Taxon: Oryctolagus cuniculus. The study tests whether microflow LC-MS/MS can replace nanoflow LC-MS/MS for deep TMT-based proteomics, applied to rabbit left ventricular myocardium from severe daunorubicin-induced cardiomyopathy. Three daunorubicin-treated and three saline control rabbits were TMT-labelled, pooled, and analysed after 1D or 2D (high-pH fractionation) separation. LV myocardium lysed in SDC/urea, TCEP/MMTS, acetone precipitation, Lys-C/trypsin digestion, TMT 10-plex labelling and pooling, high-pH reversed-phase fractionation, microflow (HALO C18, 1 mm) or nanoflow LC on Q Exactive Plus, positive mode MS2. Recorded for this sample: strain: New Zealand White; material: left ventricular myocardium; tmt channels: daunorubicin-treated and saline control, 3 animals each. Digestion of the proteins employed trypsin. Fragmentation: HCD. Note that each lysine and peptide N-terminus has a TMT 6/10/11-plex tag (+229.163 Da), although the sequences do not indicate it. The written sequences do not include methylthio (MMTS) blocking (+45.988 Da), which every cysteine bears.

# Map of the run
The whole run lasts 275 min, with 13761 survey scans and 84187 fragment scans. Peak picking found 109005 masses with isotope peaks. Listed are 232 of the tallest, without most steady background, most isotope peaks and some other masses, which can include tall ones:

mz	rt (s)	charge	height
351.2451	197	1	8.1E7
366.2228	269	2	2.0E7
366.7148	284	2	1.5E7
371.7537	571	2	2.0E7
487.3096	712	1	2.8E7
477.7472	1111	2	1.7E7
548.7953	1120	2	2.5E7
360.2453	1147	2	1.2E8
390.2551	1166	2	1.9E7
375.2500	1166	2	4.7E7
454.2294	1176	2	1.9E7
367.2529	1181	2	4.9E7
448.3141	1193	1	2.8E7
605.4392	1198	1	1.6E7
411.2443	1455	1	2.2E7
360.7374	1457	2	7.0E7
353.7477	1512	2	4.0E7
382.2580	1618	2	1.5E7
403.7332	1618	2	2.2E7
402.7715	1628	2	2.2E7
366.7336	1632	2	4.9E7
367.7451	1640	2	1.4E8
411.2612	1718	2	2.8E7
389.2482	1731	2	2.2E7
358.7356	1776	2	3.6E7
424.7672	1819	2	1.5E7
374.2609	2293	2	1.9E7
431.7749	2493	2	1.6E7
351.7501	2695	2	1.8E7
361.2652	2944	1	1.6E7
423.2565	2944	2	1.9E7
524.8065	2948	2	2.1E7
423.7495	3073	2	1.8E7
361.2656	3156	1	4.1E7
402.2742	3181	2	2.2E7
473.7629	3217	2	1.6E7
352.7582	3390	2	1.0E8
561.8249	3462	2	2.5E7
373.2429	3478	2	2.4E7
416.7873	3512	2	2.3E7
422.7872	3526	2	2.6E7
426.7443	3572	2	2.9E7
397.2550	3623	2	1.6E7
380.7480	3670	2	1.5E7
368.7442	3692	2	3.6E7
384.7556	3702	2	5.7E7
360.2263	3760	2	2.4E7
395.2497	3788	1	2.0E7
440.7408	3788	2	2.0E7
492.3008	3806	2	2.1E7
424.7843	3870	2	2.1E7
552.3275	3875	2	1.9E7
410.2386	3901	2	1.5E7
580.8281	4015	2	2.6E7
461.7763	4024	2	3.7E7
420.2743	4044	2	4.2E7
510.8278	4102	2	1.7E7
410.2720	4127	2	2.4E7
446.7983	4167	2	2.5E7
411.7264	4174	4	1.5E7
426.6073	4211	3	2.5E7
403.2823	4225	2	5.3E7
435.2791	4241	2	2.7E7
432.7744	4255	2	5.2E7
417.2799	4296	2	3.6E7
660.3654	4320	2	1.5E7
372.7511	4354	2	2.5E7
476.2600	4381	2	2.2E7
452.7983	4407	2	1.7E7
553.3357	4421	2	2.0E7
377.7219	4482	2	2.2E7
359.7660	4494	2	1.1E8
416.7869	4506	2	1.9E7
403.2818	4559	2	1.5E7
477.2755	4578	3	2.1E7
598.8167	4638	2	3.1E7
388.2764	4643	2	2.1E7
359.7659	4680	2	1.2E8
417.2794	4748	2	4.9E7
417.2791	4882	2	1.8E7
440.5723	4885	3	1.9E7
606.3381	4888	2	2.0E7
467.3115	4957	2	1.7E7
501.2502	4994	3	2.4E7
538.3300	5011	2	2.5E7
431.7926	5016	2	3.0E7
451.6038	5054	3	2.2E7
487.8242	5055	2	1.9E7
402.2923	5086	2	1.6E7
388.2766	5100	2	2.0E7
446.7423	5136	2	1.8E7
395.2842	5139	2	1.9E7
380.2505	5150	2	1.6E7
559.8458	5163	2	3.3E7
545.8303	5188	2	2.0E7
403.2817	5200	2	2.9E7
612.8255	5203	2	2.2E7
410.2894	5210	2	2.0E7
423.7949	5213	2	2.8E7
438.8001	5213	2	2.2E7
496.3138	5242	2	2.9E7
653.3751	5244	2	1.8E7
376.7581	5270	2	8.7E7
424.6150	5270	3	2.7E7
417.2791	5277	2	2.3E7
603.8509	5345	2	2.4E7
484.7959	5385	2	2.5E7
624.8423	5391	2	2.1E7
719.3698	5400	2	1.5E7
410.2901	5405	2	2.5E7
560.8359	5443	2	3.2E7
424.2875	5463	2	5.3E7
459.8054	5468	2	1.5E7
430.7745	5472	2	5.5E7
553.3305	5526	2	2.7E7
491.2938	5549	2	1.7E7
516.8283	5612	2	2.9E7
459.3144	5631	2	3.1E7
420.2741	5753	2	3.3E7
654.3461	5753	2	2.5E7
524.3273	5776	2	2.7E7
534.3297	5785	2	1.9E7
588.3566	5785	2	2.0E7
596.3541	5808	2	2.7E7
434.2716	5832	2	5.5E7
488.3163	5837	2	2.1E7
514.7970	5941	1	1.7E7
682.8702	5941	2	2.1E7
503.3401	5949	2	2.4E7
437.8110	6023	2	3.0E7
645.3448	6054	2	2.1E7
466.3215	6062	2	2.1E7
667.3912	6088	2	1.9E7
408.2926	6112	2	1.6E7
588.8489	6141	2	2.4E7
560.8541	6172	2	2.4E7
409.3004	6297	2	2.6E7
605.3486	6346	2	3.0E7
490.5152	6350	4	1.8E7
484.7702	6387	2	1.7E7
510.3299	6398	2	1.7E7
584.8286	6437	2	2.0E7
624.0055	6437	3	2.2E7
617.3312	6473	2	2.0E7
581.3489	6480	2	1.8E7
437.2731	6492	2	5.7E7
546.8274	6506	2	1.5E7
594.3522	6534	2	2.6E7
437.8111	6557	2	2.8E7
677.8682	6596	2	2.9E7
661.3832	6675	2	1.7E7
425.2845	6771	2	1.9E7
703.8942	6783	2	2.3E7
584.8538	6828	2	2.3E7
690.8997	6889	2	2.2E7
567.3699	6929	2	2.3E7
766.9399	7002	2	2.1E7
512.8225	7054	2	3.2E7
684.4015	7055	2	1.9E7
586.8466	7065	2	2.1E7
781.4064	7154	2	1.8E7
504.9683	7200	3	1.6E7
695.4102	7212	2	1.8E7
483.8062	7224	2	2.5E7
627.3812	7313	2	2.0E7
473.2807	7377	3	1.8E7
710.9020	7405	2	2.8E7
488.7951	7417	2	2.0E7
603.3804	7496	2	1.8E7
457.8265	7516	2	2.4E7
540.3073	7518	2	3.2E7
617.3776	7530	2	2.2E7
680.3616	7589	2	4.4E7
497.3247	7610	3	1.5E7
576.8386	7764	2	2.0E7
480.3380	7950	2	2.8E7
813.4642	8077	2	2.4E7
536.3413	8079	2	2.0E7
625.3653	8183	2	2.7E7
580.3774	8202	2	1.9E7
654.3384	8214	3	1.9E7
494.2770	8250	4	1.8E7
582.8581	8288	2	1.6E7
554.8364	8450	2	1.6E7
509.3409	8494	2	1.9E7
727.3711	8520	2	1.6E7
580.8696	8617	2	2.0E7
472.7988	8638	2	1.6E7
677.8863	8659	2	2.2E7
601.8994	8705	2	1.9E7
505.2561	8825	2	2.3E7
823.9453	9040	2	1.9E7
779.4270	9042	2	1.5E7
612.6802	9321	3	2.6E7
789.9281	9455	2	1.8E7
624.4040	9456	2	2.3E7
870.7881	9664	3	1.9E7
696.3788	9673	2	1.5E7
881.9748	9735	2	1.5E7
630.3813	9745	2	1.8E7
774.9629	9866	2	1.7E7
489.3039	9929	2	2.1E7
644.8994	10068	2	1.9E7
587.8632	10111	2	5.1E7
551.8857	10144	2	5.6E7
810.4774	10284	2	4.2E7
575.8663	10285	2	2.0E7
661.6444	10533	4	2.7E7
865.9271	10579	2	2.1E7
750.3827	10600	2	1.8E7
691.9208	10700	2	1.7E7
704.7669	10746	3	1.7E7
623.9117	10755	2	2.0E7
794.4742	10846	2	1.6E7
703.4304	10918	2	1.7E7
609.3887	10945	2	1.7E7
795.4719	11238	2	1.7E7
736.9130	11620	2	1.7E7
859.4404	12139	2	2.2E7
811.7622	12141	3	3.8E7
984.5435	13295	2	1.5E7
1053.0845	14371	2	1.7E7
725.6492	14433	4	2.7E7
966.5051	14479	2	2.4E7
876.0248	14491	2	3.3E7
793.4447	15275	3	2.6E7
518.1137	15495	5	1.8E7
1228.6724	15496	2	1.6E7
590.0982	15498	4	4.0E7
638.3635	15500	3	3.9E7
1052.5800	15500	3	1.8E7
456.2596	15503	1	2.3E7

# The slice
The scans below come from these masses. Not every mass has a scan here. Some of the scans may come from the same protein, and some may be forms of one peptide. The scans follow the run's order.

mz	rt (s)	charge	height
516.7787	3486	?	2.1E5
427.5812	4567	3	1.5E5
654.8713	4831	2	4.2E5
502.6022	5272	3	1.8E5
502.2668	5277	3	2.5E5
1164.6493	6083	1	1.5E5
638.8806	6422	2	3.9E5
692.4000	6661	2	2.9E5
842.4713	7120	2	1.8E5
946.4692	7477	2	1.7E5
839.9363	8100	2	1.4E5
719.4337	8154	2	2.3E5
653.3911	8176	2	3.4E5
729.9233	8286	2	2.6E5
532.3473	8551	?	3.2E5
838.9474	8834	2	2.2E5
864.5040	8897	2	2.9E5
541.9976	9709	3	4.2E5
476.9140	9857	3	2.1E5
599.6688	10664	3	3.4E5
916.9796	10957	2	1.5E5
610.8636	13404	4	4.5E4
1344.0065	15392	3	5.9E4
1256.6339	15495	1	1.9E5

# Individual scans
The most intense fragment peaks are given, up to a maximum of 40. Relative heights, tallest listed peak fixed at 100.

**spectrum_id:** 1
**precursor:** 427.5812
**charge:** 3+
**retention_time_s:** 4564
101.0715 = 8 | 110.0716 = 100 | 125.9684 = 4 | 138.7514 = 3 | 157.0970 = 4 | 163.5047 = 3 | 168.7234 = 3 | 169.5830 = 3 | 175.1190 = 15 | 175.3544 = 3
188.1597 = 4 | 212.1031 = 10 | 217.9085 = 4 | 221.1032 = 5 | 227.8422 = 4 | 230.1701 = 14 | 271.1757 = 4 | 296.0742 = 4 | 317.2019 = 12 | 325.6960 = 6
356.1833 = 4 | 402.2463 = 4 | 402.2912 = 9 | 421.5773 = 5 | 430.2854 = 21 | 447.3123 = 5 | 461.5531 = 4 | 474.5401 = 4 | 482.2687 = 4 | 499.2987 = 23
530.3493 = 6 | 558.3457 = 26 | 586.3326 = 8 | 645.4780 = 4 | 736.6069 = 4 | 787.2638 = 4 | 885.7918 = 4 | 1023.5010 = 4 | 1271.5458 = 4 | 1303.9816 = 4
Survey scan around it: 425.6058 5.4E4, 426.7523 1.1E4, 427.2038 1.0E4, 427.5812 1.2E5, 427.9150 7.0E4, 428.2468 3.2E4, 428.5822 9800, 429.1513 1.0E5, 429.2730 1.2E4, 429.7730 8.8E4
Annotation: 101.0715 (imm Q), 110.0716 (imm H), 175.1190 (y1+), 212.1031 (internal PN), 230.1701 (intact tag), 271.1757 (y2-NH3+), 317.2019 (b1+), 402.2463 (y3+), 402.2912 (a2+), 421.5773 (precursor-H2O+++), 430.2854 (b2+), 482.2687 (y4-NH3+), 499.2987 (y4+), 530.3493 (a3+), 558.3457 (b3+), 586.3326 (y5+)
Call: SIQHSPNLR
ID confidence: very high

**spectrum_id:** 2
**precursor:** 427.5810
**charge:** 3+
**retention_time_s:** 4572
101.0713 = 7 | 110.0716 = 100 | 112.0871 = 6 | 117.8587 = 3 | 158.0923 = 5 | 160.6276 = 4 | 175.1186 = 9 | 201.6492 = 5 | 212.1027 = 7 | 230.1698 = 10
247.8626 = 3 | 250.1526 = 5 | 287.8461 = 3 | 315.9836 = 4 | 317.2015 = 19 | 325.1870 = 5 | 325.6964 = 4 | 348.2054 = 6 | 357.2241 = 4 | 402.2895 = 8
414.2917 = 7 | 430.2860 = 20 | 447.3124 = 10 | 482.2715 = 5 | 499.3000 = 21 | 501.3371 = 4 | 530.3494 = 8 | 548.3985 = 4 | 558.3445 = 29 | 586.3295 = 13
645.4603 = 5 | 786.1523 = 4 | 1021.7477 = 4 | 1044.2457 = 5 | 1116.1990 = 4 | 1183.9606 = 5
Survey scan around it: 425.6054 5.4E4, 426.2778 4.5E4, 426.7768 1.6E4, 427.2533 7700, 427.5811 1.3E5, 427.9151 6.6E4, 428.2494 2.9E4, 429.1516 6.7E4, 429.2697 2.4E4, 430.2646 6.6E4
The same precursor as scan 1 and at about the same time. Shared peaks include scan 1's b1+, b2+, b3+, y1+, y4+ and y5+.
Annotation: 101.0713 (imm Q), 110.0716 (imm H), 112.0871 (imm R-NH3), 158.0923 (y1-NH3+), 175.1186 (y1+), 212.1027 (internal PN), 230.1698 (intact tag), 250.1526 (y4++), 317.2015 (b1+), 325.1870 (internal PNL), 348.2054 (b4++), 402.2895 (a2+), 430.2860 (b2+), 482.2715 (y4-NH3+), 499.3000 (y4+), 530.3494 (a3+), 558.3445 (b3+), 586.3295 (y5+)
Call: SIQHSPNLR
ID confidence: very high

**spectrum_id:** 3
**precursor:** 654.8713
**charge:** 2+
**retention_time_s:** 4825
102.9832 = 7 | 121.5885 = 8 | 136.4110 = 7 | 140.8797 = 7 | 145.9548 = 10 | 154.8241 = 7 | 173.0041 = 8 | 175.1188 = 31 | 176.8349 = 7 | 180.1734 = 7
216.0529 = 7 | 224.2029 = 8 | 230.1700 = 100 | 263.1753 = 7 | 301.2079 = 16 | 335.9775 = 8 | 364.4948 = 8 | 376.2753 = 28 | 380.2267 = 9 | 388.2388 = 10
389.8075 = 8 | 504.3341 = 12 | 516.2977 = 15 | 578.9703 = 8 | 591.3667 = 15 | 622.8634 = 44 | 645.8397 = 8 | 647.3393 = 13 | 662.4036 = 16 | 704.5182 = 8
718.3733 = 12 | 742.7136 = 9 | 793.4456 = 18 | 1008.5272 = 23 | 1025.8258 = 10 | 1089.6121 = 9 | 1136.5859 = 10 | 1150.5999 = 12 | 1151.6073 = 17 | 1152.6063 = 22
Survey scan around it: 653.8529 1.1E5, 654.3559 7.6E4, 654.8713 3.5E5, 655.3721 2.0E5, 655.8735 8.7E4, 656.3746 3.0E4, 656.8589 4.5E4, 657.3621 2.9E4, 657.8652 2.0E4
Annotation: 230.1700 (intact tag), 301.2079 (b1+), 376.2753 (y1+), 388.2388 (b2+), 504.3341 (y2+), 516.2977 (b3+), 591.3667 (y3+), 647.3393 (b4+), 662.4036 (y4+), 718.3733 (b5+), 793.4456 (y5+), 1008.5272 (y7+)
Call: ASQMASQK
ID confidence: very high

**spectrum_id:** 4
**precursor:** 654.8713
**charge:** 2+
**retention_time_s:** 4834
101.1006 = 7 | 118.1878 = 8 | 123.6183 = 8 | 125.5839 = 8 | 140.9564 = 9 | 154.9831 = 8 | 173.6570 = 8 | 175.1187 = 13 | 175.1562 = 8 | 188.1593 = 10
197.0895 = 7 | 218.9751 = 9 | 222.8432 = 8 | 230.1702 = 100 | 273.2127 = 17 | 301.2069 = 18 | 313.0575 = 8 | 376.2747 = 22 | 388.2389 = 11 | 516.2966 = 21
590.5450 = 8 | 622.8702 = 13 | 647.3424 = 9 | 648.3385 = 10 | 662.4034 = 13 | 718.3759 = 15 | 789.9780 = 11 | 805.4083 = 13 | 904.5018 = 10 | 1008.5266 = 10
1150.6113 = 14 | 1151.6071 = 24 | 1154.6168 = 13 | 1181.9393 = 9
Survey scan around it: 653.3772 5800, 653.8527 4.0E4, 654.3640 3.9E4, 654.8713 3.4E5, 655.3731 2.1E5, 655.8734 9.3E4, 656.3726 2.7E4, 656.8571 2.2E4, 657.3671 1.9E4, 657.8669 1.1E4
Same precursor as scan 3 and at about the same time. Shared peaks include that scan's b1+, b2+, b3+, b4+, b5+, y1+, y4+ and y7+.
Annotation: 230.1702 (intact tag), 273.2127 (a1+), 301.2069 (b1+), 376.2747 (y1+), 388.2389 (b2+), 516.2966 (b3+), 647.3424 (b4+), 662.4034 (y4+), 718.3759 (b5+), 805.4083 (b6+), 1008.5266 (y7+)
Call: ASQMASQK
ID confidence: very high

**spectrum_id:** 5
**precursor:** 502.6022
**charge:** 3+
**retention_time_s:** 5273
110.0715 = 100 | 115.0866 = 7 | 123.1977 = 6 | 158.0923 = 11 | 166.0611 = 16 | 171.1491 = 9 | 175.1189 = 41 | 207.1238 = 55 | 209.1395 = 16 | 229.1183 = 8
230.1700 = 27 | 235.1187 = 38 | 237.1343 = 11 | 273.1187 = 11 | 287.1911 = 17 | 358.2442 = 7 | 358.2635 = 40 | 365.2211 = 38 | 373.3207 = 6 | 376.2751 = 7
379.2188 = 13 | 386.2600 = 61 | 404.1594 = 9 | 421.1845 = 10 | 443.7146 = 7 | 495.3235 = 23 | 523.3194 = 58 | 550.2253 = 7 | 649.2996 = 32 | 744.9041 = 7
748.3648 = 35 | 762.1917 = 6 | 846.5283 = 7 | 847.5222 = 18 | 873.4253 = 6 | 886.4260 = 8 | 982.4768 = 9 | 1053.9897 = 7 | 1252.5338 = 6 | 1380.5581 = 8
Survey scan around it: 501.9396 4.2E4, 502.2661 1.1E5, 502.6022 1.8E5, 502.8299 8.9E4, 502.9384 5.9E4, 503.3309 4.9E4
Annotation: 110.0715 (imm H), 158.0923 (y1-NH3+), 175.1189 (y1+), 207.1238 (internal HP-CO), 209.1395 (internal VH-CO), 229.1183 (internal VE), 230.1700 (intact tag), 235.1187 (internal HP), 237.1343 (internal VH), 273.1187 (y2-NH3+), 287.1911 (b1+), 358.2635 (a2+), 379.2188 (b5++), 386.2600 (b2+), 404.1594 (y3-NH3+), 421.1845 (y3+), 495.3235 (a3+), 523.3194 (b3+), 550.2253 (y4+), 649.2996 (y5+), 748.3648 (y6+), 982.4768 (y8+)
Call: GVHPHVVEMDR picked at isotope +1
ID confidence: very high

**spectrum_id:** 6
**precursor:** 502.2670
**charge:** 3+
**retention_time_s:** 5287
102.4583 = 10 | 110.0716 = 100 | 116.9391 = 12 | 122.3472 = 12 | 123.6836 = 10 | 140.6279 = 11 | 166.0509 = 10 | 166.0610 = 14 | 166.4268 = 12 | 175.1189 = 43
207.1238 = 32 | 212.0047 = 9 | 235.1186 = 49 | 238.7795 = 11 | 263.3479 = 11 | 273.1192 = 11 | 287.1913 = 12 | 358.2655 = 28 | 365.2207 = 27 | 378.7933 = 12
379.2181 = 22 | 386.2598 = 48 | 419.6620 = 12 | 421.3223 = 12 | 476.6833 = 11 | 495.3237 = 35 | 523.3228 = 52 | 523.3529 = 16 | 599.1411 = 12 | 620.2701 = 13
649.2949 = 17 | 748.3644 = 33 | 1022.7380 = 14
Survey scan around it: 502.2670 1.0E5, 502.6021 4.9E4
Annotation: 110.0716 (imm H), 175.1189 (y1+), 207.1238 (internal HP-CO), 235.1186 (internal HP), 273.1192 (y2-NH3+), 287.1913 (b1+), 358.2655 (a2+), 379.2181 (b5++), 386.2598 (b2+), 495.3237 (a3+), 523.3228 (b3+), 649.2949 (y5+), 748.3644 (y6+)
Call: GVHPHVVEMDR
ID confidence: high

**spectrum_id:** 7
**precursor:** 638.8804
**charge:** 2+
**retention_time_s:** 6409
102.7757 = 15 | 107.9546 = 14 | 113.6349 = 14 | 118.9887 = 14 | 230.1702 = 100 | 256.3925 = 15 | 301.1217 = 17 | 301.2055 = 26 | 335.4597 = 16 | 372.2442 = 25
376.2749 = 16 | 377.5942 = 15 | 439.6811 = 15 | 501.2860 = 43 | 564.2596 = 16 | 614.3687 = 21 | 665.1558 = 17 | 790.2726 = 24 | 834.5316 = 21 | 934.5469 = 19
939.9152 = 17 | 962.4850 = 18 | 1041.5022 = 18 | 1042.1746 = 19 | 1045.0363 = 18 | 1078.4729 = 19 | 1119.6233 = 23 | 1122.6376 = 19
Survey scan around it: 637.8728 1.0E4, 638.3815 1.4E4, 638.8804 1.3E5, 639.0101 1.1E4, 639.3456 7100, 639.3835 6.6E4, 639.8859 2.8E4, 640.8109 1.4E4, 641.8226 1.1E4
Annotation: 230.1702 (intact tag), 301.2055 (b1+), 372.2442 (b2+), 376.2749 (y1+), 501.2860 (b3+), 614.3687 (b4+)
Call: AAEIASEK
ID confidence: very high

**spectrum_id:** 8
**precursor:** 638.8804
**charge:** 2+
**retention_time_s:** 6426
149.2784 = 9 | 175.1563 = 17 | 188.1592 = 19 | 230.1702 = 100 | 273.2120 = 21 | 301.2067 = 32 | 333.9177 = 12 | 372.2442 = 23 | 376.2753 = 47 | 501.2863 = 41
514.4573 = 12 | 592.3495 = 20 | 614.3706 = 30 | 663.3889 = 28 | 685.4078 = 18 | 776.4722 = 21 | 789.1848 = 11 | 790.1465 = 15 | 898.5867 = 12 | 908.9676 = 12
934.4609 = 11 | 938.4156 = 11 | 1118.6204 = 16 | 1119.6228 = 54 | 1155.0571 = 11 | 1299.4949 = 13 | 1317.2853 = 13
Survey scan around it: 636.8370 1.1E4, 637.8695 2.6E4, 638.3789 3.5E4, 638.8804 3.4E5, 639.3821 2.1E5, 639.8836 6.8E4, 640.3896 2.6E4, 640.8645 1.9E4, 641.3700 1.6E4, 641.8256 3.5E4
The same precursor as scan 7 and at about the same time. Recurring here: scan 7's b1+, b2+, b3+, b4+ and y1+.
Annotation: 230.1702 (intact tag), 273.2120 (a1+), 301.2067 (b1+), 372.2442 (b2+), 376.2753 (y1+), 501.2863 (b3+), 592.3495 (y3+), 614.3706 (b4+), 663.3889 (y4+), 685.4078 (b5+), 776.4722 (y5+)
Call: AAEIASEK
ID confidence: very high

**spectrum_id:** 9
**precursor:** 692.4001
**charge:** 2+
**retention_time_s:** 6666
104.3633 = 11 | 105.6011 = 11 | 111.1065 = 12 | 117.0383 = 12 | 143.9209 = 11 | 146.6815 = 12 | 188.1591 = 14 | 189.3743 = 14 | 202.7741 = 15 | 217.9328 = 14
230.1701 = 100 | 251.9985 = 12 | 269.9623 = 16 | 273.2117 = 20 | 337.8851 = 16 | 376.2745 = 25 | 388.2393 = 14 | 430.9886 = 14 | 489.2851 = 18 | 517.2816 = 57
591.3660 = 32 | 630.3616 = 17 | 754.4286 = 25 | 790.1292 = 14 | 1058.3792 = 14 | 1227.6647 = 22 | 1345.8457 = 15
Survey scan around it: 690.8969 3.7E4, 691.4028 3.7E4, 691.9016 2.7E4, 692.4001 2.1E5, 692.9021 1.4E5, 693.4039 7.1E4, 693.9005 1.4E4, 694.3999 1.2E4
Annotation: 230.1701 (intact tag), 273.2117 (a1+), 376.2745 (y1+), 388.2393 (b2+), 489.2851 (a3+), 517.2816 (b3+), 591.3660 (y3+), 630.3616 (b4+), 754.4286 (y4+)
Call: ASEIYSQK
ID confidence: very high

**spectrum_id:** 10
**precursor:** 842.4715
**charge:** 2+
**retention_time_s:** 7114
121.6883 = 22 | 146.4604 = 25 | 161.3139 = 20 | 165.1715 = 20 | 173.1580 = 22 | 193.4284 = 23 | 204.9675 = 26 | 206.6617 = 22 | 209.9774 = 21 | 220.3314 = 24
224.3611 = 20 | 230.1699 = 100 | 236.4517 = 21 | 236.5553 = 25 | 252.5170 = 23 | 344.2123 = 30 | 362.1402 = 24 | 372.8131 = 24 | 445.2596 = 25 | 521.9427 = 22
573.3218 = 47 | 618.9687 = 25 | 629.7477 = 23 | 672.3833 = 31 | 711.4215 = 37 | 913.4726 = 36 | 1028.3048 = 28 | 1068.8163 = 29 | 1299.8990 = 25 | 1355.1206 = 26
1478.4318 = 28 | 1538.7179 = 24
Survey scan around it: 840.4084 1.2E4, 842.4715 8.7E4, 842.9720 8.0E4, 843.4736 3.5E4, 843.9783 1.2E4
Annotation: 230.1699 (intact tag), 344.2123 (b1+), 445.2596 (b2+), 573.3218 (b3+), 672.3833 (b4+), 711.4215 (y4+), 913.4726 (y6+)
Call: NTQVVSDTAYK
ID confidence: very high

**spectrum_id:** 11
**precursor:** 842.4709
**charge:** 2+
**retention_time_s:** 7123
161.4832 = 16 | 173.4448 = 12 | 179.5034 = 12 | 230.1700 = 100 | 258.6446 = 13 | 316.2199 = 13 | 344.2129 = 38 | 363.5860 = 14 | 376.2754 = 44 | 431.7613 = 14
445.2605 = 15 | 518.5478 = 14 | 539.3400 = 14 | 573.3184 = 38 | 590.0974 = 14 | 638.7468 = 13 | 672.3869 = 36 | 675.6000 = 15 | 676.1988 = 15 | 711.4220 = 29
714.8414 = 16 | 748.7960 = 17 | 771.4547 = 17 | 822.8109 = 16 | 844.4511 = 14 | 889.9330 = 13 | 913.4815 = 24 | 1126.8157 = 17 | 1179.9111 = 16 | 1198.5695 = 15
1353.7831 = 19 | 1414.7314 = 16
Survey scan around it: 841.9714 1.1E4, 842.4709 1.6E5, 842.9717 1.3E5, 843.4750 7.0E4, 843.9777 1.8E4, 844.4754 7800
The same precursor as scan 10 and at about the same time. The peaks in common include that scan's b1+, b2+, b3+, b4+, y4+ and y6+.
Annotation: 230.1700 (intact tag), 316.2199 (a1+), 344.2129 (b1+), 376.2754 (y1+), 445.2605 (b2+), 539.3400 (y2+), 573.3184 (b3+), 672.3869 (b4+), 711.4220 (y4+), 771.4547 (b5+), 913.4815 (y6+)
Call: NTQVVSDTAYK
ID confidence: very high

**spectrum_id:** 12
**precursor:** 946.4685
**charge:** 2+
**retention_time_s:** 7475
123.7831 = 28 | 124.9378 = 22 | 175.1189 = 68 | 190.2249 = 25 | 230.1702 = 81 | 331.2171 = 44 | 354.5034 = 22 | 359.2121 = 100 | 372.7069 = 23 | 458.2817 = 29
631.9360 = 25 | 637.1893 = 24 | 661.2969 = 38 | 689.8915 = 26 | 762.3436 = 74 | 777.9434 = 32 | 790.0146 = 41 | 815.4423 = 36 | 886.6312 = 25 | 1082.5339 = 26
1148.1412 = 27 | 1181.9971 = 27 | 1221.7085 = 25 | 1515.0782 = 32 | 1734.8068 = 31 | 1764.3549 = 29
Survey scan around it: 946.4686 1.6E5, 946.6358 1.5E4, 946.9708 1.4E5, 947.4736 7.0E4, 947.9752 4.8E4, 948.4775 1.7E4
Annotation: 175.1189 (y1+), 230.1702 (intact tag), 331.2171 (a1+), 359.2121 (b1+), 458.2817 (b2+), 661.2969 (y5+), 762.3436 (y6+), 815.4423 (b7+)
Call: EVGAGTAVTDTPEMER
ID confidence: high

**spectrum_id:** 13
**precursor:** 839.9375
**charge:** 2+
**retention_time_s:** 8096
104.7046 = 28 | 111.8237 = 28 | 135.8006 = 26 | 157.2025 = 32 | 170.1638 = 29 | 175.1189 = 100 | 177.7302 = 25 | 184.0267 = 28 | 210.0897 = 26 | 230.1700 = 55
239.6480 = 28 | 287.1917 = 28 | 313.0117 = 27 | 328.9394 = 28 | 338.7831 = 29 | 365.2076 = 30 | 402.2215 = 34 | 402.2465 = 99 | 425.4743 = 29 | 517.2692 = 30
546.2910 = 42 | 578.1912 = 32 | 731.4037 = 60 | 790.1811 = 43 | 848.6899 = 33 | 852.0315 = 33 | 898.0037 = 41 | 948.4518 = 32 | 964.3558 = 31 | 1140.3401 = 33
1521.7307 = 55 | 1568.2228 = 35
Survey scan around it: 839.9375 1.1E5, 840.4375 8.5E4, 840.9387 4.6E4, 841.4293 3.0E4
Annotation: 175.1189 (y1+), 230.1700 (intact tag), 287.1917 (b1+), 402.2465 (y3+), 517.2692 (y4+), 546.2910 (b3+), 731.4037 (y6+)
Call: GMQVSTDTLDVQR
ID confidence: very high

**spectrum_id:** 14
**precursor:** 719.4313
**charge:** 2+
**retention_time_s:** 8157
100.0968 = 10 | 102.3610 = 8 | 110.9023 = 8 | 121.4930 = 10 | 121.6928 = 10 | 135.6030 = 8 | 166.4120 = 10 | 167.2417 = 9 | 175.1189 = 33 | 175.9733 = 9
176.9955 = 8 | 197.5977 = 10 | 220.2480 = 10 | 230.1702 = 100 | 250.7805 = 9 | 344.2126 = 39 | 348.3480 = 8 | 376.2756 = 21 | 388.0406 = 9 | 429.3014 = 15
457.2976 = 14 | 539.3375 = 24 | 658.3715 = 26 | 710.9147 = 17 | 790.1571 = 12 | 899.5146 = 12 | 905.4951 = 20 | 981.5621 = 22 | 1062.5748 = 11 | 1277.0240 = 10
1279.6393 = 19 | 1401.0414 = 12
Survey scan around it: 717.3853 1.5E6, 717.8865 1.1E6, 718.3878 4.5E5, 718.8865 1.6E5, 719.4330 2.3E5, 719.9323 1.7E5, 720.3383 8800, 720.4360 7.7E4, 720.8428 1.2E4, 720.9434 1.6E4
Annotation: 230.1702 (intact tag), 344.2126 (b1+), 376.2756 (y1+), 429.3014 (a2+), 457.2976 (b2+), 539.3375 (y2+), 658.3715 (b4+), 710.9147 (precursor-NH3++), 899.5146 (b6+), 981.5621 (y6+), 1062.5748 (b7+)
Call: NISNLQYK
ID confidence: very high

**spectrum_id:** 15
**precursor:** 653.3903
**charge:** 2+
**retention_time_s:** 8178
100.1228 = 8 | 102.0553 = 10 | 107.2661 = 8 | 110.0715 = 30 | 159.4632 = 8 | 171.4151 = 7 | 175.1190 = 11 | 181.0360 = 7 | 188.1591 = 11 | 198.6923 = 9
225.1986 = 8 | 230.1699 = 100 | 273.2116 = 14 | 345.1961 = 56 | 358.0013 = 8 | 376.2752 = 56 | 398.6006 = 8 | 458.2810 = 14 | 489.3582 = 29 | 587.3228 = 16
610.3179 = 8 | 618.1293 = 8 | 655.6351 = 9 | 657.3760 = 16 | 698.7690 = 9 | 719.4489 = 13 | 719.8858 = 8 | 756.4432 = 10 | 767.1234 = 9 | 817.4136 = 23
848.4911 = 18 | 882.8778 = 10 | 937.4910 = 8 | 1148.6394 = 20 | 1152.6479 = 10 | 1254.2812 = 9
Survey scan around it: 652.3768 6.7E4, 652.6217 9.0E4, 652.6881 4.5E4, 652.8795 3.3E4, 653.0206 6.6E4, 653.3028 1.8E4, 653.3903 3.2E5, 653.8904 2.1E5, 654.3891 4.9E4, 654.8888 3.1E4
Annotation: 102.0553 (imm E), 230.1699 (intact tag), 345.1961 (b1+), 376.2752 (y1+), 458.2810 (b2+), 489.3582 (y2+), 587.3228 (b3+), 719.4489 (y4+), 817.4136 (b5+), 848.4911 (y5+)
Call: DLETEIK
ID confidence: very high

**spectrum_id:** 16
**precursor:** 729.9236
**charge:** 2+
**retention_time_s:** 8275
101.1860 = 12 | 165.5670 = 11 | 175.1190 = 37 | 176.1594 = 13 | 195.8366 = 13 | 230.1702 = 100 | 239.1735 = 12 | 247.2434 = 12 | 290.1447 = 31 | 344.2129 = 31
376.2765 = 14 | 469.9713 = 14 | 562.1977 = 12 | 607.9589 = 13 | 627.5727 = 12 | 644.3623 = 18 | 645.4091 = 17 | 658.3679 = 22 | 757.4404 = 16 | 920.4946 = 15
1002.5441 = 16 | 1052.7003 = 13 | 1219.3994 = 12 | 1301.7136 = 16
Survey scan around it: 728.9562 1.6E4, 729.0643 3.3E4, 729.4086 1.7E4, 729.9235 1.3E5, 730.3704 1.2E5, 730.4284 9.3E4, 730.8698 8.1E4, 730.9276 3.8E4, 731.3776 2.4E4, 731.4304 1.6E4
Annotation: 230.1702 (intact tag), 344.2129 (b1+), 376.2765 (y1+), 658.3679 (b4+), 757.4404 (b5+), 920.4946 (b6+), 1002.5441 (y6+)
Call: NISNVYYK
ID confidence: very high

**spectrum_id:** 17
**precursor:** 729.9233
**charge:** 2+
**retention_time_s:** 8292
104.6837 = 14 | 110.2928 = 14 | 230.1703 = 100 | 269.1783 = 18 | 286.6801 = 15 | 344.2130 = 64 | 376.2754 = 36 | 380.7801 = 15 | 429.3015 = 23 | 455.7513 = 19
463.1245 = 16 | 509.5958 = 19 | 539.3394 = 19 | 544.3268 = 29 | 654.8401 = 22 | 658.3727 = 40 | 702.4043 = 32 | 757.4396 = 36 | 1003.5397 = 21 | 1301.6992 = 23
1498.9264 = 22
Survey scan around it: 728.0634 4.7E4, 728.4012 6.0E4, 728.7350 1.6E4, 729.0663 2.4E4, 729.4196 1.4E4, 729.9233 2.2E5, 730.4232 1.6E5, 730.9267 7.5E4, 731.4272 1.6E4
The same precursor as scan 16 and at about the same time. Recurring here: that scan's b1+, b4+, b5+ and y1+.
Annotation: 230.1703 (intact tag), 344.2130 (b1+), 376.2754 (y1+), 429.3015 (a2+), 539.3394 (y2+), 544.3268 (b3+), 658.3727 (b4+), 702.4043 (y3+), 757.4396 (b5+)
Call: NISNVYYK
ID confidence: very high

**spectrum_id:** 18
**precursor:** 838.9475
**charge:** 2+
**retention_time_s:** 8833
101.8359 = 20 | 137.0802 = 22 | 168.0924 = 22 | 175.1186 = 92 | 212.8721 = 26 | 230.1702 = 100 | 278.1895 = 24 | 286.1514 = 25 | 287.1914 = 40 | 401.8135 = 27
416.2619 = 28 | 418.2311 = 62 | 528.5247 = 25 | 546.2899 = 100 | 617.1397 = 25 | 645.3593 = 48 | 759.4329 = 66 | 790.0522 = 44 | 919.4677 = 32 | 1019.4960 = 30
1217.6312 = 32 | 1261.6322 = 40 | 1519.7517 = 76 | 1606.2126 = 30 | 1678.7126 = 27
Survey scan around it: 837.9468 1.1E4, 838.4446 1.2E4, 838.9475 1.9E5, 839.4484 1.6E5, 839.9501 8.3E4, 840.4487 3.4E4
Annotation: 175.1186 (y1+), 230.1702 (intact tag), 286.1514 (y2-NH3+), 287.1914 (b1+), 416.2619 (y3+), 418.2311 (b2+), 546.2899 (b3+), 645.3593 (b4+), 759.4329 (y6+), 1019.4960 (b8+), 1261.6322 (b10+)
Call: GMQVGTDTLEIQR
ID confidence: very high

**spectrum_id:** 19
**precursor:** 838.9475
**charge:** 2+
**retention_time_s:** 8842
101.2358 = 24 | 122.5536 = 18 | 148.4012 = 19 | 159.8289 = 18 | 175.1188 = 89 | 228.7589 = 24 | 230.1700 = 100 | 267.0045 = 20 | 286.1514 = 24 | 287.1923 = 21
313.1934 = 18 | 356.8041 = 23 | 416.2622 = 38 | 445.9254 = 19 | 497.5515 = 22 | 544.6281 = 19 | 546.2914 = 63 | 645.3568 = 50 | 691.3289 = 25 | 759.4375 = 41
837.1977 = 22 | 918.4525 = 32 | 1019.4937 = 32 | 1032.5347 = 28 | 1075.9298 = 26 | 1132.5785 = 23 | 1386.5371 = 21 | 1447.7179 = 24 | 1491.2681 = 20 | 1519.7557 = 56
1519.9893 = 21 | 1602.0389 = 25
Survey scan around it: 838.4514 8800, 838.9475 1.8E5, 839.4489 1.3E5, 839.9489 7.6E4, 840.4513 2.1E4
Same precursor as scan 18 and at about the same time. Recurring here: scan 18's b1+, b3+, b4+, b8+, y1+, y3+ and y6+.
Annotation: 175.1188 (y1+), 230.1700 (intact tag), 286.1514 (y2-NH3+), 287.1923 (b1+), 416.2622 (y3+), 546.2914 (b3+), 645.3568 (b4+), 759.4375 (y6+), 918.4525 (b7+), 1019.4937 (b8+), 1032.5347 (y9+), 1132.5785 (b9+)
Call: GMQVGTDTLEIQR
ID confidence: very high

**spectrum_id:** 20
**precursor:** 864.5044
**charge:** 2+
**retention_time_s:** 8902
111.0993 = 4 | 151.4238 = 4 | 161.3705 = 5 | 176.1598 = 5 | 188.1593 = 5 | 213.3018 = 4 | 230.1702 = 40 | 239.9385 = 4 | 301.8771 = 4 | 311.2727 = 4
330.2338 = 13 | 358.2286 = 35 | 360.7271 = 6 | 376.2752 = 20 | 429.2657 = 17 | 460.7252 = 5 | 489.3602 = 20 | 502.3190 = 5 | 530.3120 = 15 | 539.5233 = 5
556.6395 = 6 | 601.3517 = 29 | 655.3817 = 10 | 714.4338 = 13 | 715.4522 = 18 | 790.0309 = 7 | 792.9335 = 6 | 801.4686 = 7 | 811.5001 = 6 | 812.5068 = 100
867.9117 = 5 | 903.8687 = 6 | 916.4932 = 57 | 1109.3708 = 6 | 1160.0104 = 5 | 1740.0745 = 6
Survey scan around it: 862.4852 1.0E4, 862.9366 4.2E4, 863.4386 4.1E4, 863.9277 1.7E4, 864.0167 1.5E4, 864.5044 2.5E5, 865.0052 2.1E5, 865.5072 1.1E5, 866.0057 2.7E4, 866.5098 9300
Annotation: 230.1702 (intact tag), 330.2338 (a1+), 358.2286 (b1+), 376.2752 (y1+), 429.2657 (b2+), 489.3602 (y2+), 502.3190 (a3+), 530.3120 (b3+), 601.3517 (b4+), 714.4338 (b5+), 715.4522 (y4+), 801.4686 (b6+), 812.5068 (y5+), 916.4932 (b7+)
Call: QATAISDPPELK
ID confidence: very high

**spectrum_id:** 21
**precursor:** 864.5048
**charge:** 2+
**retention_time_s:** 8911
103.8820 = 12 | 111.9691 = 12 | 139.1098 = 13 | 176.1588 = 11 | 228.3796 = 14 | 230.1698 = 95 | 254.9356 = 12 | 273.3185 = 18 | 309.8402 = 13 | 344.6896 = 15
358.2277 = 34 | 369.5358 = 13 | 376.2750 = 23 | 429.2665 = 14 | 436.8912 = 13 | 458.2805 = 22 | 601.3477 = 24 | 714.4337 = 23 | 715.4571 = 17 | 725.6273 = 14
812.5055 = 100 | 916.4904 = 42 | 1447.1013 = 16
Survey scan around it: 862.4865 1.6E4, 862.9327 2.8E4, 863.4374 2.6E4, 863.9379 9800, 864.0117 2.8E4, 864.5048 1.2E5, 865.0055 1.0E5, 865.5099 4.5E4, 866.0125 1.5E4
Same precursor as scan 20 and at about the same time. Recurring here: scan 20's b1+, b2+, b4+, b5+, b7+, y1+, y4+ and y5+.
Annotation: 230.1698 (intact tag), 358.2277 (b1+), 376.2750 (y1+), 429.2665 (b2+), 601.3477 (b4+), 714.4337 (b5+), 715.4571 (y4+), 812.5055 (y5+), 916.4904 (b7+)
Call: QATAISDPPELK
ID confidence: very high

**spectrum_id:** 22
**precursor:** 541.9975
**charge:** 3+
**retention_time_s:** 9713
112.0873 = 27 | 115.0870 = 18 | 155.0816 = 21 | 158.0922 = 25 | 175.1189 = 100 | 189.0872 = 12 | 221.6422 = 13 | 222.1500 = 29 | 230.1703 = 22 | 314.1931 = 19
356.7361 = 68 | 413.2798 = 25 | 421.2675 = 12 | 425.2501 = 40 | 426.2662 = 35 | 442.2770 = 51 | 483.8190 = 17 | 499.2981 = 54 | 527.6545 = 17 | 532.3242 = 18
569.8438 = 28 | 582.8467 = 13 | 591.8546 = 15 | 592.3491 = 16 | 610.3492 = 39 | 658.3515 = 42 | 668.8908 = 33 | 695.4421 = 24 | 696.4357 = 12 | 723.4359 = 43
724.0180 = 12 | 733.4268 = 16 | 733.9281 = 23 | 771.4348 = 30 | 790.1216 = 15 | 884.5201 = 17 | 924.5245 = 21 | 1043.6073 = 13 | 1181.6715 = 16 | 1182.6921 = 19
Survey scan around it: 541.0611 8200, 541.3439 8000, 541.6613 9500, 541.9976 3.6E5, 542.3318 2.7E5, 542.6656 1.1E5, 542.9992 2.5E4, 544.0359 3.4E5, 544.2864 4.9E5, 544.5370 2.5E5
Annotation: 112.0873 (imm R-NH3), 155.0816 (internal PG), 158.0922 (y1-NH3+), 175.1189 (y1+), 221.6422 (y4++), 222.1500 (b2++), 230.1703 (intact tag), 314.1931 (b4++), 425.2501 (y4-NH3+), 426.2662 (b2-NH3+), 442.2770 (y4+), 483.8190 (b7++), 532.3242 (b8-H2O++), 582.8467 (b9-H2O++), 591.8546 (b9++), 610.3492 (b4-NH3+), 658.3515 (y6+), 668.8908 (b11++), 723.4359 (b5-NH3+), 771.4348 (y7+), 884.5201 (y8+)
Call: GRPSLILDTPGLR
ID confidence: very high

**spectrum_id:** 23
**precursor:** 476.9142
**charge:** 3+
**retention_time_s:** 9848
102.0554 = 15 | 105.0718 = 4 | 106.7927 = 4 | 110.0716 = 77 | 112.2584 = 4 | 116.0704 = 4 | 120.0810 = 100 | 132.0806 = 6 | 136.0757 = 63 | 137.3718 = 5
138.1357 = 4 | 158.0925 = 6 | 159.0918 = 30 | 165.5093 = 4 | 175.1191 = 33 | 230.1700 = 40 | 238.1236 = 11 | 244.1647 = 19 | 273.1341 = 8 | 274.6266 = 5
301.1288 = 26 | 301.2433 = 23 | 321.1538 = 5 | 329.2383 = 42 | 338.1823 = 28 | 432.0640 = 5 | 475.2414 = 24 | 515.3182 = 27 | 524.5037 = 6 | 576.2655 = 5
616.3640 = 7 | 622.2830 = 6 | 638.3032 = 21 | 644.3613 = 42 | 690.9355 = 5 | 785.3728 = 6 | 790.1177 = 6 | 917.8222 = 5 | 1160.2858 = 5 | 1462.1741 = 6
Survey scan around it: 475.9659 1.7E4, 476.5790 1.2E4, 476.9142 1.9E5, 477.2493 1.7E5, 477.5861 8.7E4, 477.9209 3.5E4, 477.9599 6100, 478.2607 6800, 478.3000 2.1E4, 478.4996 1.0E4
Annotation: 102.0554 (imm E), 110.0716 (imm H), 120.0810 (imm F), 136.0757 (imm Y), 158.0925 (y1-NH3+), 159.0918 (imm W), 175.1191 (y1+), 230.1700 (intact tag), 238.1236 (y3++), 273.1341 (internal YH-CO), 301.1288 (internal YH), 301.2433 (a1+), 321.1538 (y2-NH3+), 329.2383 (b1+), 338.1823 (y2+), 475.2414 (y3+), 515.3182 (b2+), 616.3640 (a3+), 638.3032 (y4+), 644.3613 (b3+), 785.3728 (y5+)
Call: VWEFYHYR
ID confidence: very high

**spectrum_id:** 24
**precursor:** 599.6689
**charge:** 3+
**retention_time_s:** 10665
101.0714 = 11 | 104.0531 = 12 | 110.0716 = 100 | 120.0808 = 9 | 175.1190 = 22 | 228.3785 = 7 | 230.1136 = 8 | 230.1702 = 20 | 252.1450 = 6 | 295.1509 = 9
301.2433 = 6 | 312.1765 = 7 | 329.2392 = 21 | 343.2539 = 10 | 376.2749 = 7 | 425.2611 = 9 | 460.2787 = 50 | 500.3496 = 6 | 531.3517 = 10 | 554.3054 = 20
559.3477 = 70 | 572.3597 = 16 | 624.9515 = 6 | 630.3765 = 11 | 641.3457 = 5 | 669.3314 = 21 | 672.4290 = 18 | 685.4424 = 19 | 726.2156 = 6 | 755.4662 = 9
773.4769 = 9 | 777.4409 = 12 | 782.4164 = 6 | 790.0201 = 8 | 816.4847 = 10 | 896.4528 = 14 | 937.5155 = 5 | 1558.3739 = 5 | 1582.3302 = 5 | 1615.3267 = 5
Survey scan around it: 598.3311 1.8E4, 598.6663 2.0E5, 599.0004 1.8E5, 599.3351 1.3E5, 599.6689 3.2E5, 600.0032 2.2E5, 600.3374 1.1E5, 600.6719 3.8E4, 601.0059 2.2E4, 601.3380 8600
Annotation: 101.0714 (imm Q), 104.0531 (imm M), 110.0716 (imm H), 175.1190 (y1+), 230.1136 (internal TQ), 230.1702 (intact tag), 295.1509 (y2-NH3+), 301.2433 (a1+), 312.1765 (y2+), 329.2392 (b1+), 425.2611 (y3+), 460.2787 (b2+), 531.3517 (a3+), 554.3054 (y4+), 559.3477 (b3+), 669.3314 (y5+), 672.4290 (b4+), 755.4662 (b5-H2O+), 773.4769 (b5+), 782.4164 (y6+), 896.4528 (y7+)
Call: VMVITQNIDELHR
ID confidence: very high

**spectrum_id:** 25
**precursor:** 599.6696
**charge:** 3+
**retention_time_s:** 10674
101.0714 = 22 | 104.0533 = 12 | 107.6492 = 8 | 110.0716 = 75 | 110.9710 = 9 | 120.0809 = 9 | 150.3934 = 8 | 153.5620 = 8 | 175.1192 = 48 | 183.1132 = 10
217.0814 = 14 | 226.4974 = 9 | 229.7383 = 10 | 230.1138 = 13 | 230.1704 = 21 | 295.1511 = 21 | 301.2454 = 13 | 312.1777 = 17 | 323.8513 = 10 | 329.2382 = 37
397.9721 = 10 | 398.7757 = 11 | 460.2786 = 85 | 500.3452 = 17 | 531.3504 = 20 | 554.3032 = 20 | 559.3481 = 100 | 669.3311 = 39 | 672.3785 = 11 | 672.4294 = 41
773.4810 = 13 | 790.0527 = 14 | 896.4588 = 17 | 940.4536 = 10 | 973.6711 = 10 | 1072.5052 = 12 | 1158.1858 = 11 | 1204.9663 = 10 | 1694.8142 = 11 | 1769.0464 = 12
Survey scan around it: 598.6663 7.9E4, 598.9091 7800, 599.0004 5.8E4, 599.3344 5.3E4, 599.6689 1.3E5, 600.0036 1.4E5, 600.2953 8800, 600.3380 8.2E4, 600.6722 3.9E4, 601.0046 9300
The same precursor as scan 24 and at about the same time. Shared peaks include scan 24's b3+, b4+, b5+, y1+, y2+, y4+, y5+ and y7+.
Annotation: 101.0714 (imm Q), 104.0533 (imm M), 110.0716 (imm H), 175.1192 (y1+), 230.1138 (internal TQ), 230.1704 (intact tag), 295.1511 (y2-NH3+), 301.2454 (a1+), 312.1777 (y2+), 329.2382 (b1+), 460.2786 (b2+), 531.3504 (a3+), 554.3032 (y4+), 559.3481 (b3+), 669.3311 (y5+), 672.4294 (b4+), 773.4810 (b5+), 896.4588 (y7+)
Call: VMVITQNIDELHR
ID confidence: very high

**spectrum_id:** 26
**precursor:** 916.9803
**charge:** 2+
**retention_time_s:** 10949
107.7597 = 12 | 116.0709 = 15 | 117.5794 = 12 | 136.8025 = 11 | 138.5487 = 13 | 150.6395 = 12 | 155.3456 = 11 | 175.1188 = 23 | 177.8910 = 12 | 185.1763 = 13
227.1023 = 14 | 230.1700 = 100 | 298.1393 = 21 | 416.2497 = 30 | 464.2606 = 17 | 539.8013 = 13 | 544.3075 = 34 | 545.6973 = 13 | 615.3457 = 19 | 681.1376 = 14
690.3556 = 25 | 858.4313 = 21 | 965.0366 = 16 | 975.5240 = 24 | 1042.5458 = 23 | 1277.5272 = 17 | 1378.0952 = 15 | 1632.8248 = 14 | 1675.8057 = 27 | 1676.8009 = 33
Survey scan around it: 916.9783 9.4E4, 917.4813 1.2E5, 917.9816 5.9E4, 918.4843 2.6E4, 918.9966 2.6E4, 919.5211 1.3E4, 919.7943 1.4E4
Annotation: 175.1188 (y1+), 230.1700 (intact tag), 298.1393 (internal PEA), 416.2497 (b1+), 464.2606 (y4+), 544.3075 (b2+), 615.3457 (b3+), 690.3556 (y6+), 858.4313 (b5+), 975.5240 (y9+), 1042.5458 (b7+)
Call: WQAQDLATPEAFAR
ID confidence: very high

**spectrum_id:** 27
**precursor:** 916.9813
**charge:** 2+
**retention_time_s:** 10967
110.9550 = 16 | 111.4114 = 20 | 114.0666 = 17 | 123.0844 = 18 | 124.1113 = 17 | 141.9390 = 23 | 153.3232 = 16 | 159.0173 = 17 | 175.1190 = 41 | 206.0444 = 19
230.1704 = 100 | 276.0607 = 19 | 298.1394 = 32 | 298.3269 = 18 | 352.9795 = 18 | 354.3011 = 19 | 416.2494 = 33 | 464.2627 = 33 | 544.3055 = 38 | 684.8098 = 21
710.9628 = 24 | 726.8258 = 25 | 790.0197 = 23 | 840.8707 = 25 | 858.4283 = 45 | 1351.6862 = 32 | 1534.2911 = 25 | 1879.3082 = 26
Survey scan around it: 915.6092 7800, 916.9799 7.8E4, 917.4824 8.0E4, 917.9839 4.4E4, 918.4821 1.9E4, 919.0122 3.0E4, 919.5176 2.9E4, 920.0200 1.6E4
Same precursor as scan 26 and at about the same time. Recurring here: that scan's b1+, b2+, b5+, y1+ and y4+.
Annotation: 175.1190 (y1+), 230.1704 (intact tag), 298.1394 (internal PEA), 416.2494 (b1+), 464.2627 (y4+), 544.3055 (b2+), 858.4283 (b5+), 1351.6862 (b10-H2O+)
Call: WQAQDLATPEAFAR
ID confidence: high

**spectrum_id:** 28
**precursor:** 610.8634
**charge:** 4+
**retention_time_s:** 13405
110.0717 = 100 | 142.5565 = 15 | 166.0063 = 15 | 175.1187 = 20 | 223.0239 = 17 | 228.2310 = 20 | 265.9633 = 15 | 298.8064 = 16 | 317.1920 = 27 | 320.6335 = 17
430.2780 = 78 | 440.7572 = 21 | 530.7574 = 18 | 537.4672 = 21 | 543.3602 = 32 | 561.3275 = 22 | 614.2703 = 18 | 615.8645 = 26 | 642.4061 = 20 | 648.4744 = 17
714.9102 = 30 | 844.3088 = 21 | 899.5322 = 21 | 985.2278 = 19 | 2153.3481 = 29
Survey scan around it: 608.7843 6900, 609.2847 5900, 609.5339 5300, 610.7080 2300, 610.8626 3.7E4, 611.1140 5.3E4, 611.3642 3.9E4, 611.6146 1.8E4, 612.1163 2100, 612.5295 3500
Annotation: 110.0717 (imm H), 175.1187 (y1+), 317.1920 (y3+), 430.2780 (y4+), 440.7572 (b6++), 543.3602 (y5+), 561.3275 (b8++), 642.4061 (b4+), 714.9102 (b11++), 899.5322 (y9+)
Call: VALETHLQHLGLGGELILAAR
ID confidence: high

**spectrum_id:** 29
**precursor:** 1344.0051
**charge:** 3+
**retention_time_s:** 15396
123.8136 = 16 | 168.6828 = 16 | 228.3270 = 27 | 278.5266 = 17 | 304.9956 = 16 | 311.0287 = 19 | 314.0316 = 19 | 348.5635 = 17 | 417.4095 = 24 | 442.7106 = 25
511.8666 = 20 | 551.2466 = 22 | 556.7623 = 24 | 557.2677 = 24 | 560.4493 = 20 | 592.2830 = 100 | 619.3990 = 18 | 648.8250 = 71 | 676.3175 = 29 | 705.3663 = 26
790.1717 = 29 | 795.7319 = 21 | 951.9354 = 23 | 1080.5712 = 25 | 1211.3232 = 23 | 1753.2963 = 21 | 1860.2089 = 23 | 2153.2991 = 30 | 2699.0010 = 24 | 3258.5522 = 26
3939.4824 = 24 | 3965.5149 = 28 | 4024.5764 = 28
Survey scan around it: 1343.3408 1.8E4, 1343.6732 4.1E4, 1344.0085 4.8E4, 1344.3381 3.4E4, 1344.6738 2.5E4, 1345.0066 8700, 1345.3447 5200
Annotation: 442.7106 (b6++), 556.7623 (b8++), 557.2677 (b8++ M+1), 592.2830 (b9++), 648.8250 (b10++), 676.3175 (b4+), 705.3663 (b11++), 1080.5712 (y8+)
Call: AMEDAHLDAILILGEAFASDEPFDFGTQSTTEK picked at isotope +2
ID confidence: low

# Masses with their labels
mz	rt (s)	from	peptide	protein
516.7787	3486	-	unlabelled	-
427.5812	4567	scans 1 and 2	SIQHSPNLR	NEBL
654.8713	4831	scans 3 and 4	ASQMASQK	NEBL
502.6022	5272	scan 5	GVHPHVVEMDR picked at isotope +1	NEBL
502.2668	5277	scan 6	GVHPHVVEMDR	NEBL
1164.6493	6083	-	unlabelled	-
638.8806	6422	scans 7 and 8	AAEIASEK	NEBL
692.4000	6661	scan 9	ASEIYSQK	NEBL
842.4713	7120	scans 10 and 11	NTQVVSDTAYK	NEBL
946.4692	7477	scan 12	EVGAGTAVTDTPEMER	NEBL
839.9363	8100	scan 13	GMQVSTDTLDVQR	NEBL
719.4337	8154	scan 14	NISNLQYK	NEBL
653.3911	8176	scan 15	DLETEIK	NEBL
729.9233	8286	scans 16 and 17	NISNVYYK	NEBL
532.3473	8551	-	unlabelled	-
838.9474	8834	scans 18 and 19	GMQVGTDTLEIQR	NEBL
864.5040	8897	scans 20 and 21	QATAISDPPELK	NEBL
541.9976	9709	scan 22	GRPSLILDTPGLR	NEBL
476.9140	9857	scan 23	VWEFYHYR	SIRT5
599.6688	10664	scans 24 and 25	VMVITQNIDELHR	SIRT5
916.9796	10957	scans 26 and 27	WQAQDLATPEAFAR	SIRT5
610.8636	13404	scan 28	VALETHLQHLGLGGELILAAR	COQ8A
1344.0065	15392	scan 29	AMEDAHLDAILILGEAFASDEPFDFGTQSTTEK picked at isotope +2 (uncertain)	COQ8A, if the peptide is right
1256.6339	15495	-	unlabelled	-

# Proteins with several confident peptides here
- Scans 1, 2, 3, 4, 5, 6, 7, 8, 9, 10, 11, 12, 13, 14, 15, 16, 17, 18, 19, 20, 21 and 22: 14 peptides of Nebulette (NEBL, A0A5F9DFW8). These scans cover residues 461-473, 477-484, 489-495, 498-510, 514-521, 551-558, 598-613, 632-643, 651-658, 713-720, 759-771, 812-833 and 949-957 of its 1014 residues.
- Scans 23, 24, 25, 26 and 27: 3 peptides of NAD-dependent protein deacylase sirtuin-5, mitochondrial (SIRT5, A0A5F9CZ57). These scans cover residues 80-93, 98-105 and 135-147 of its 429 residues.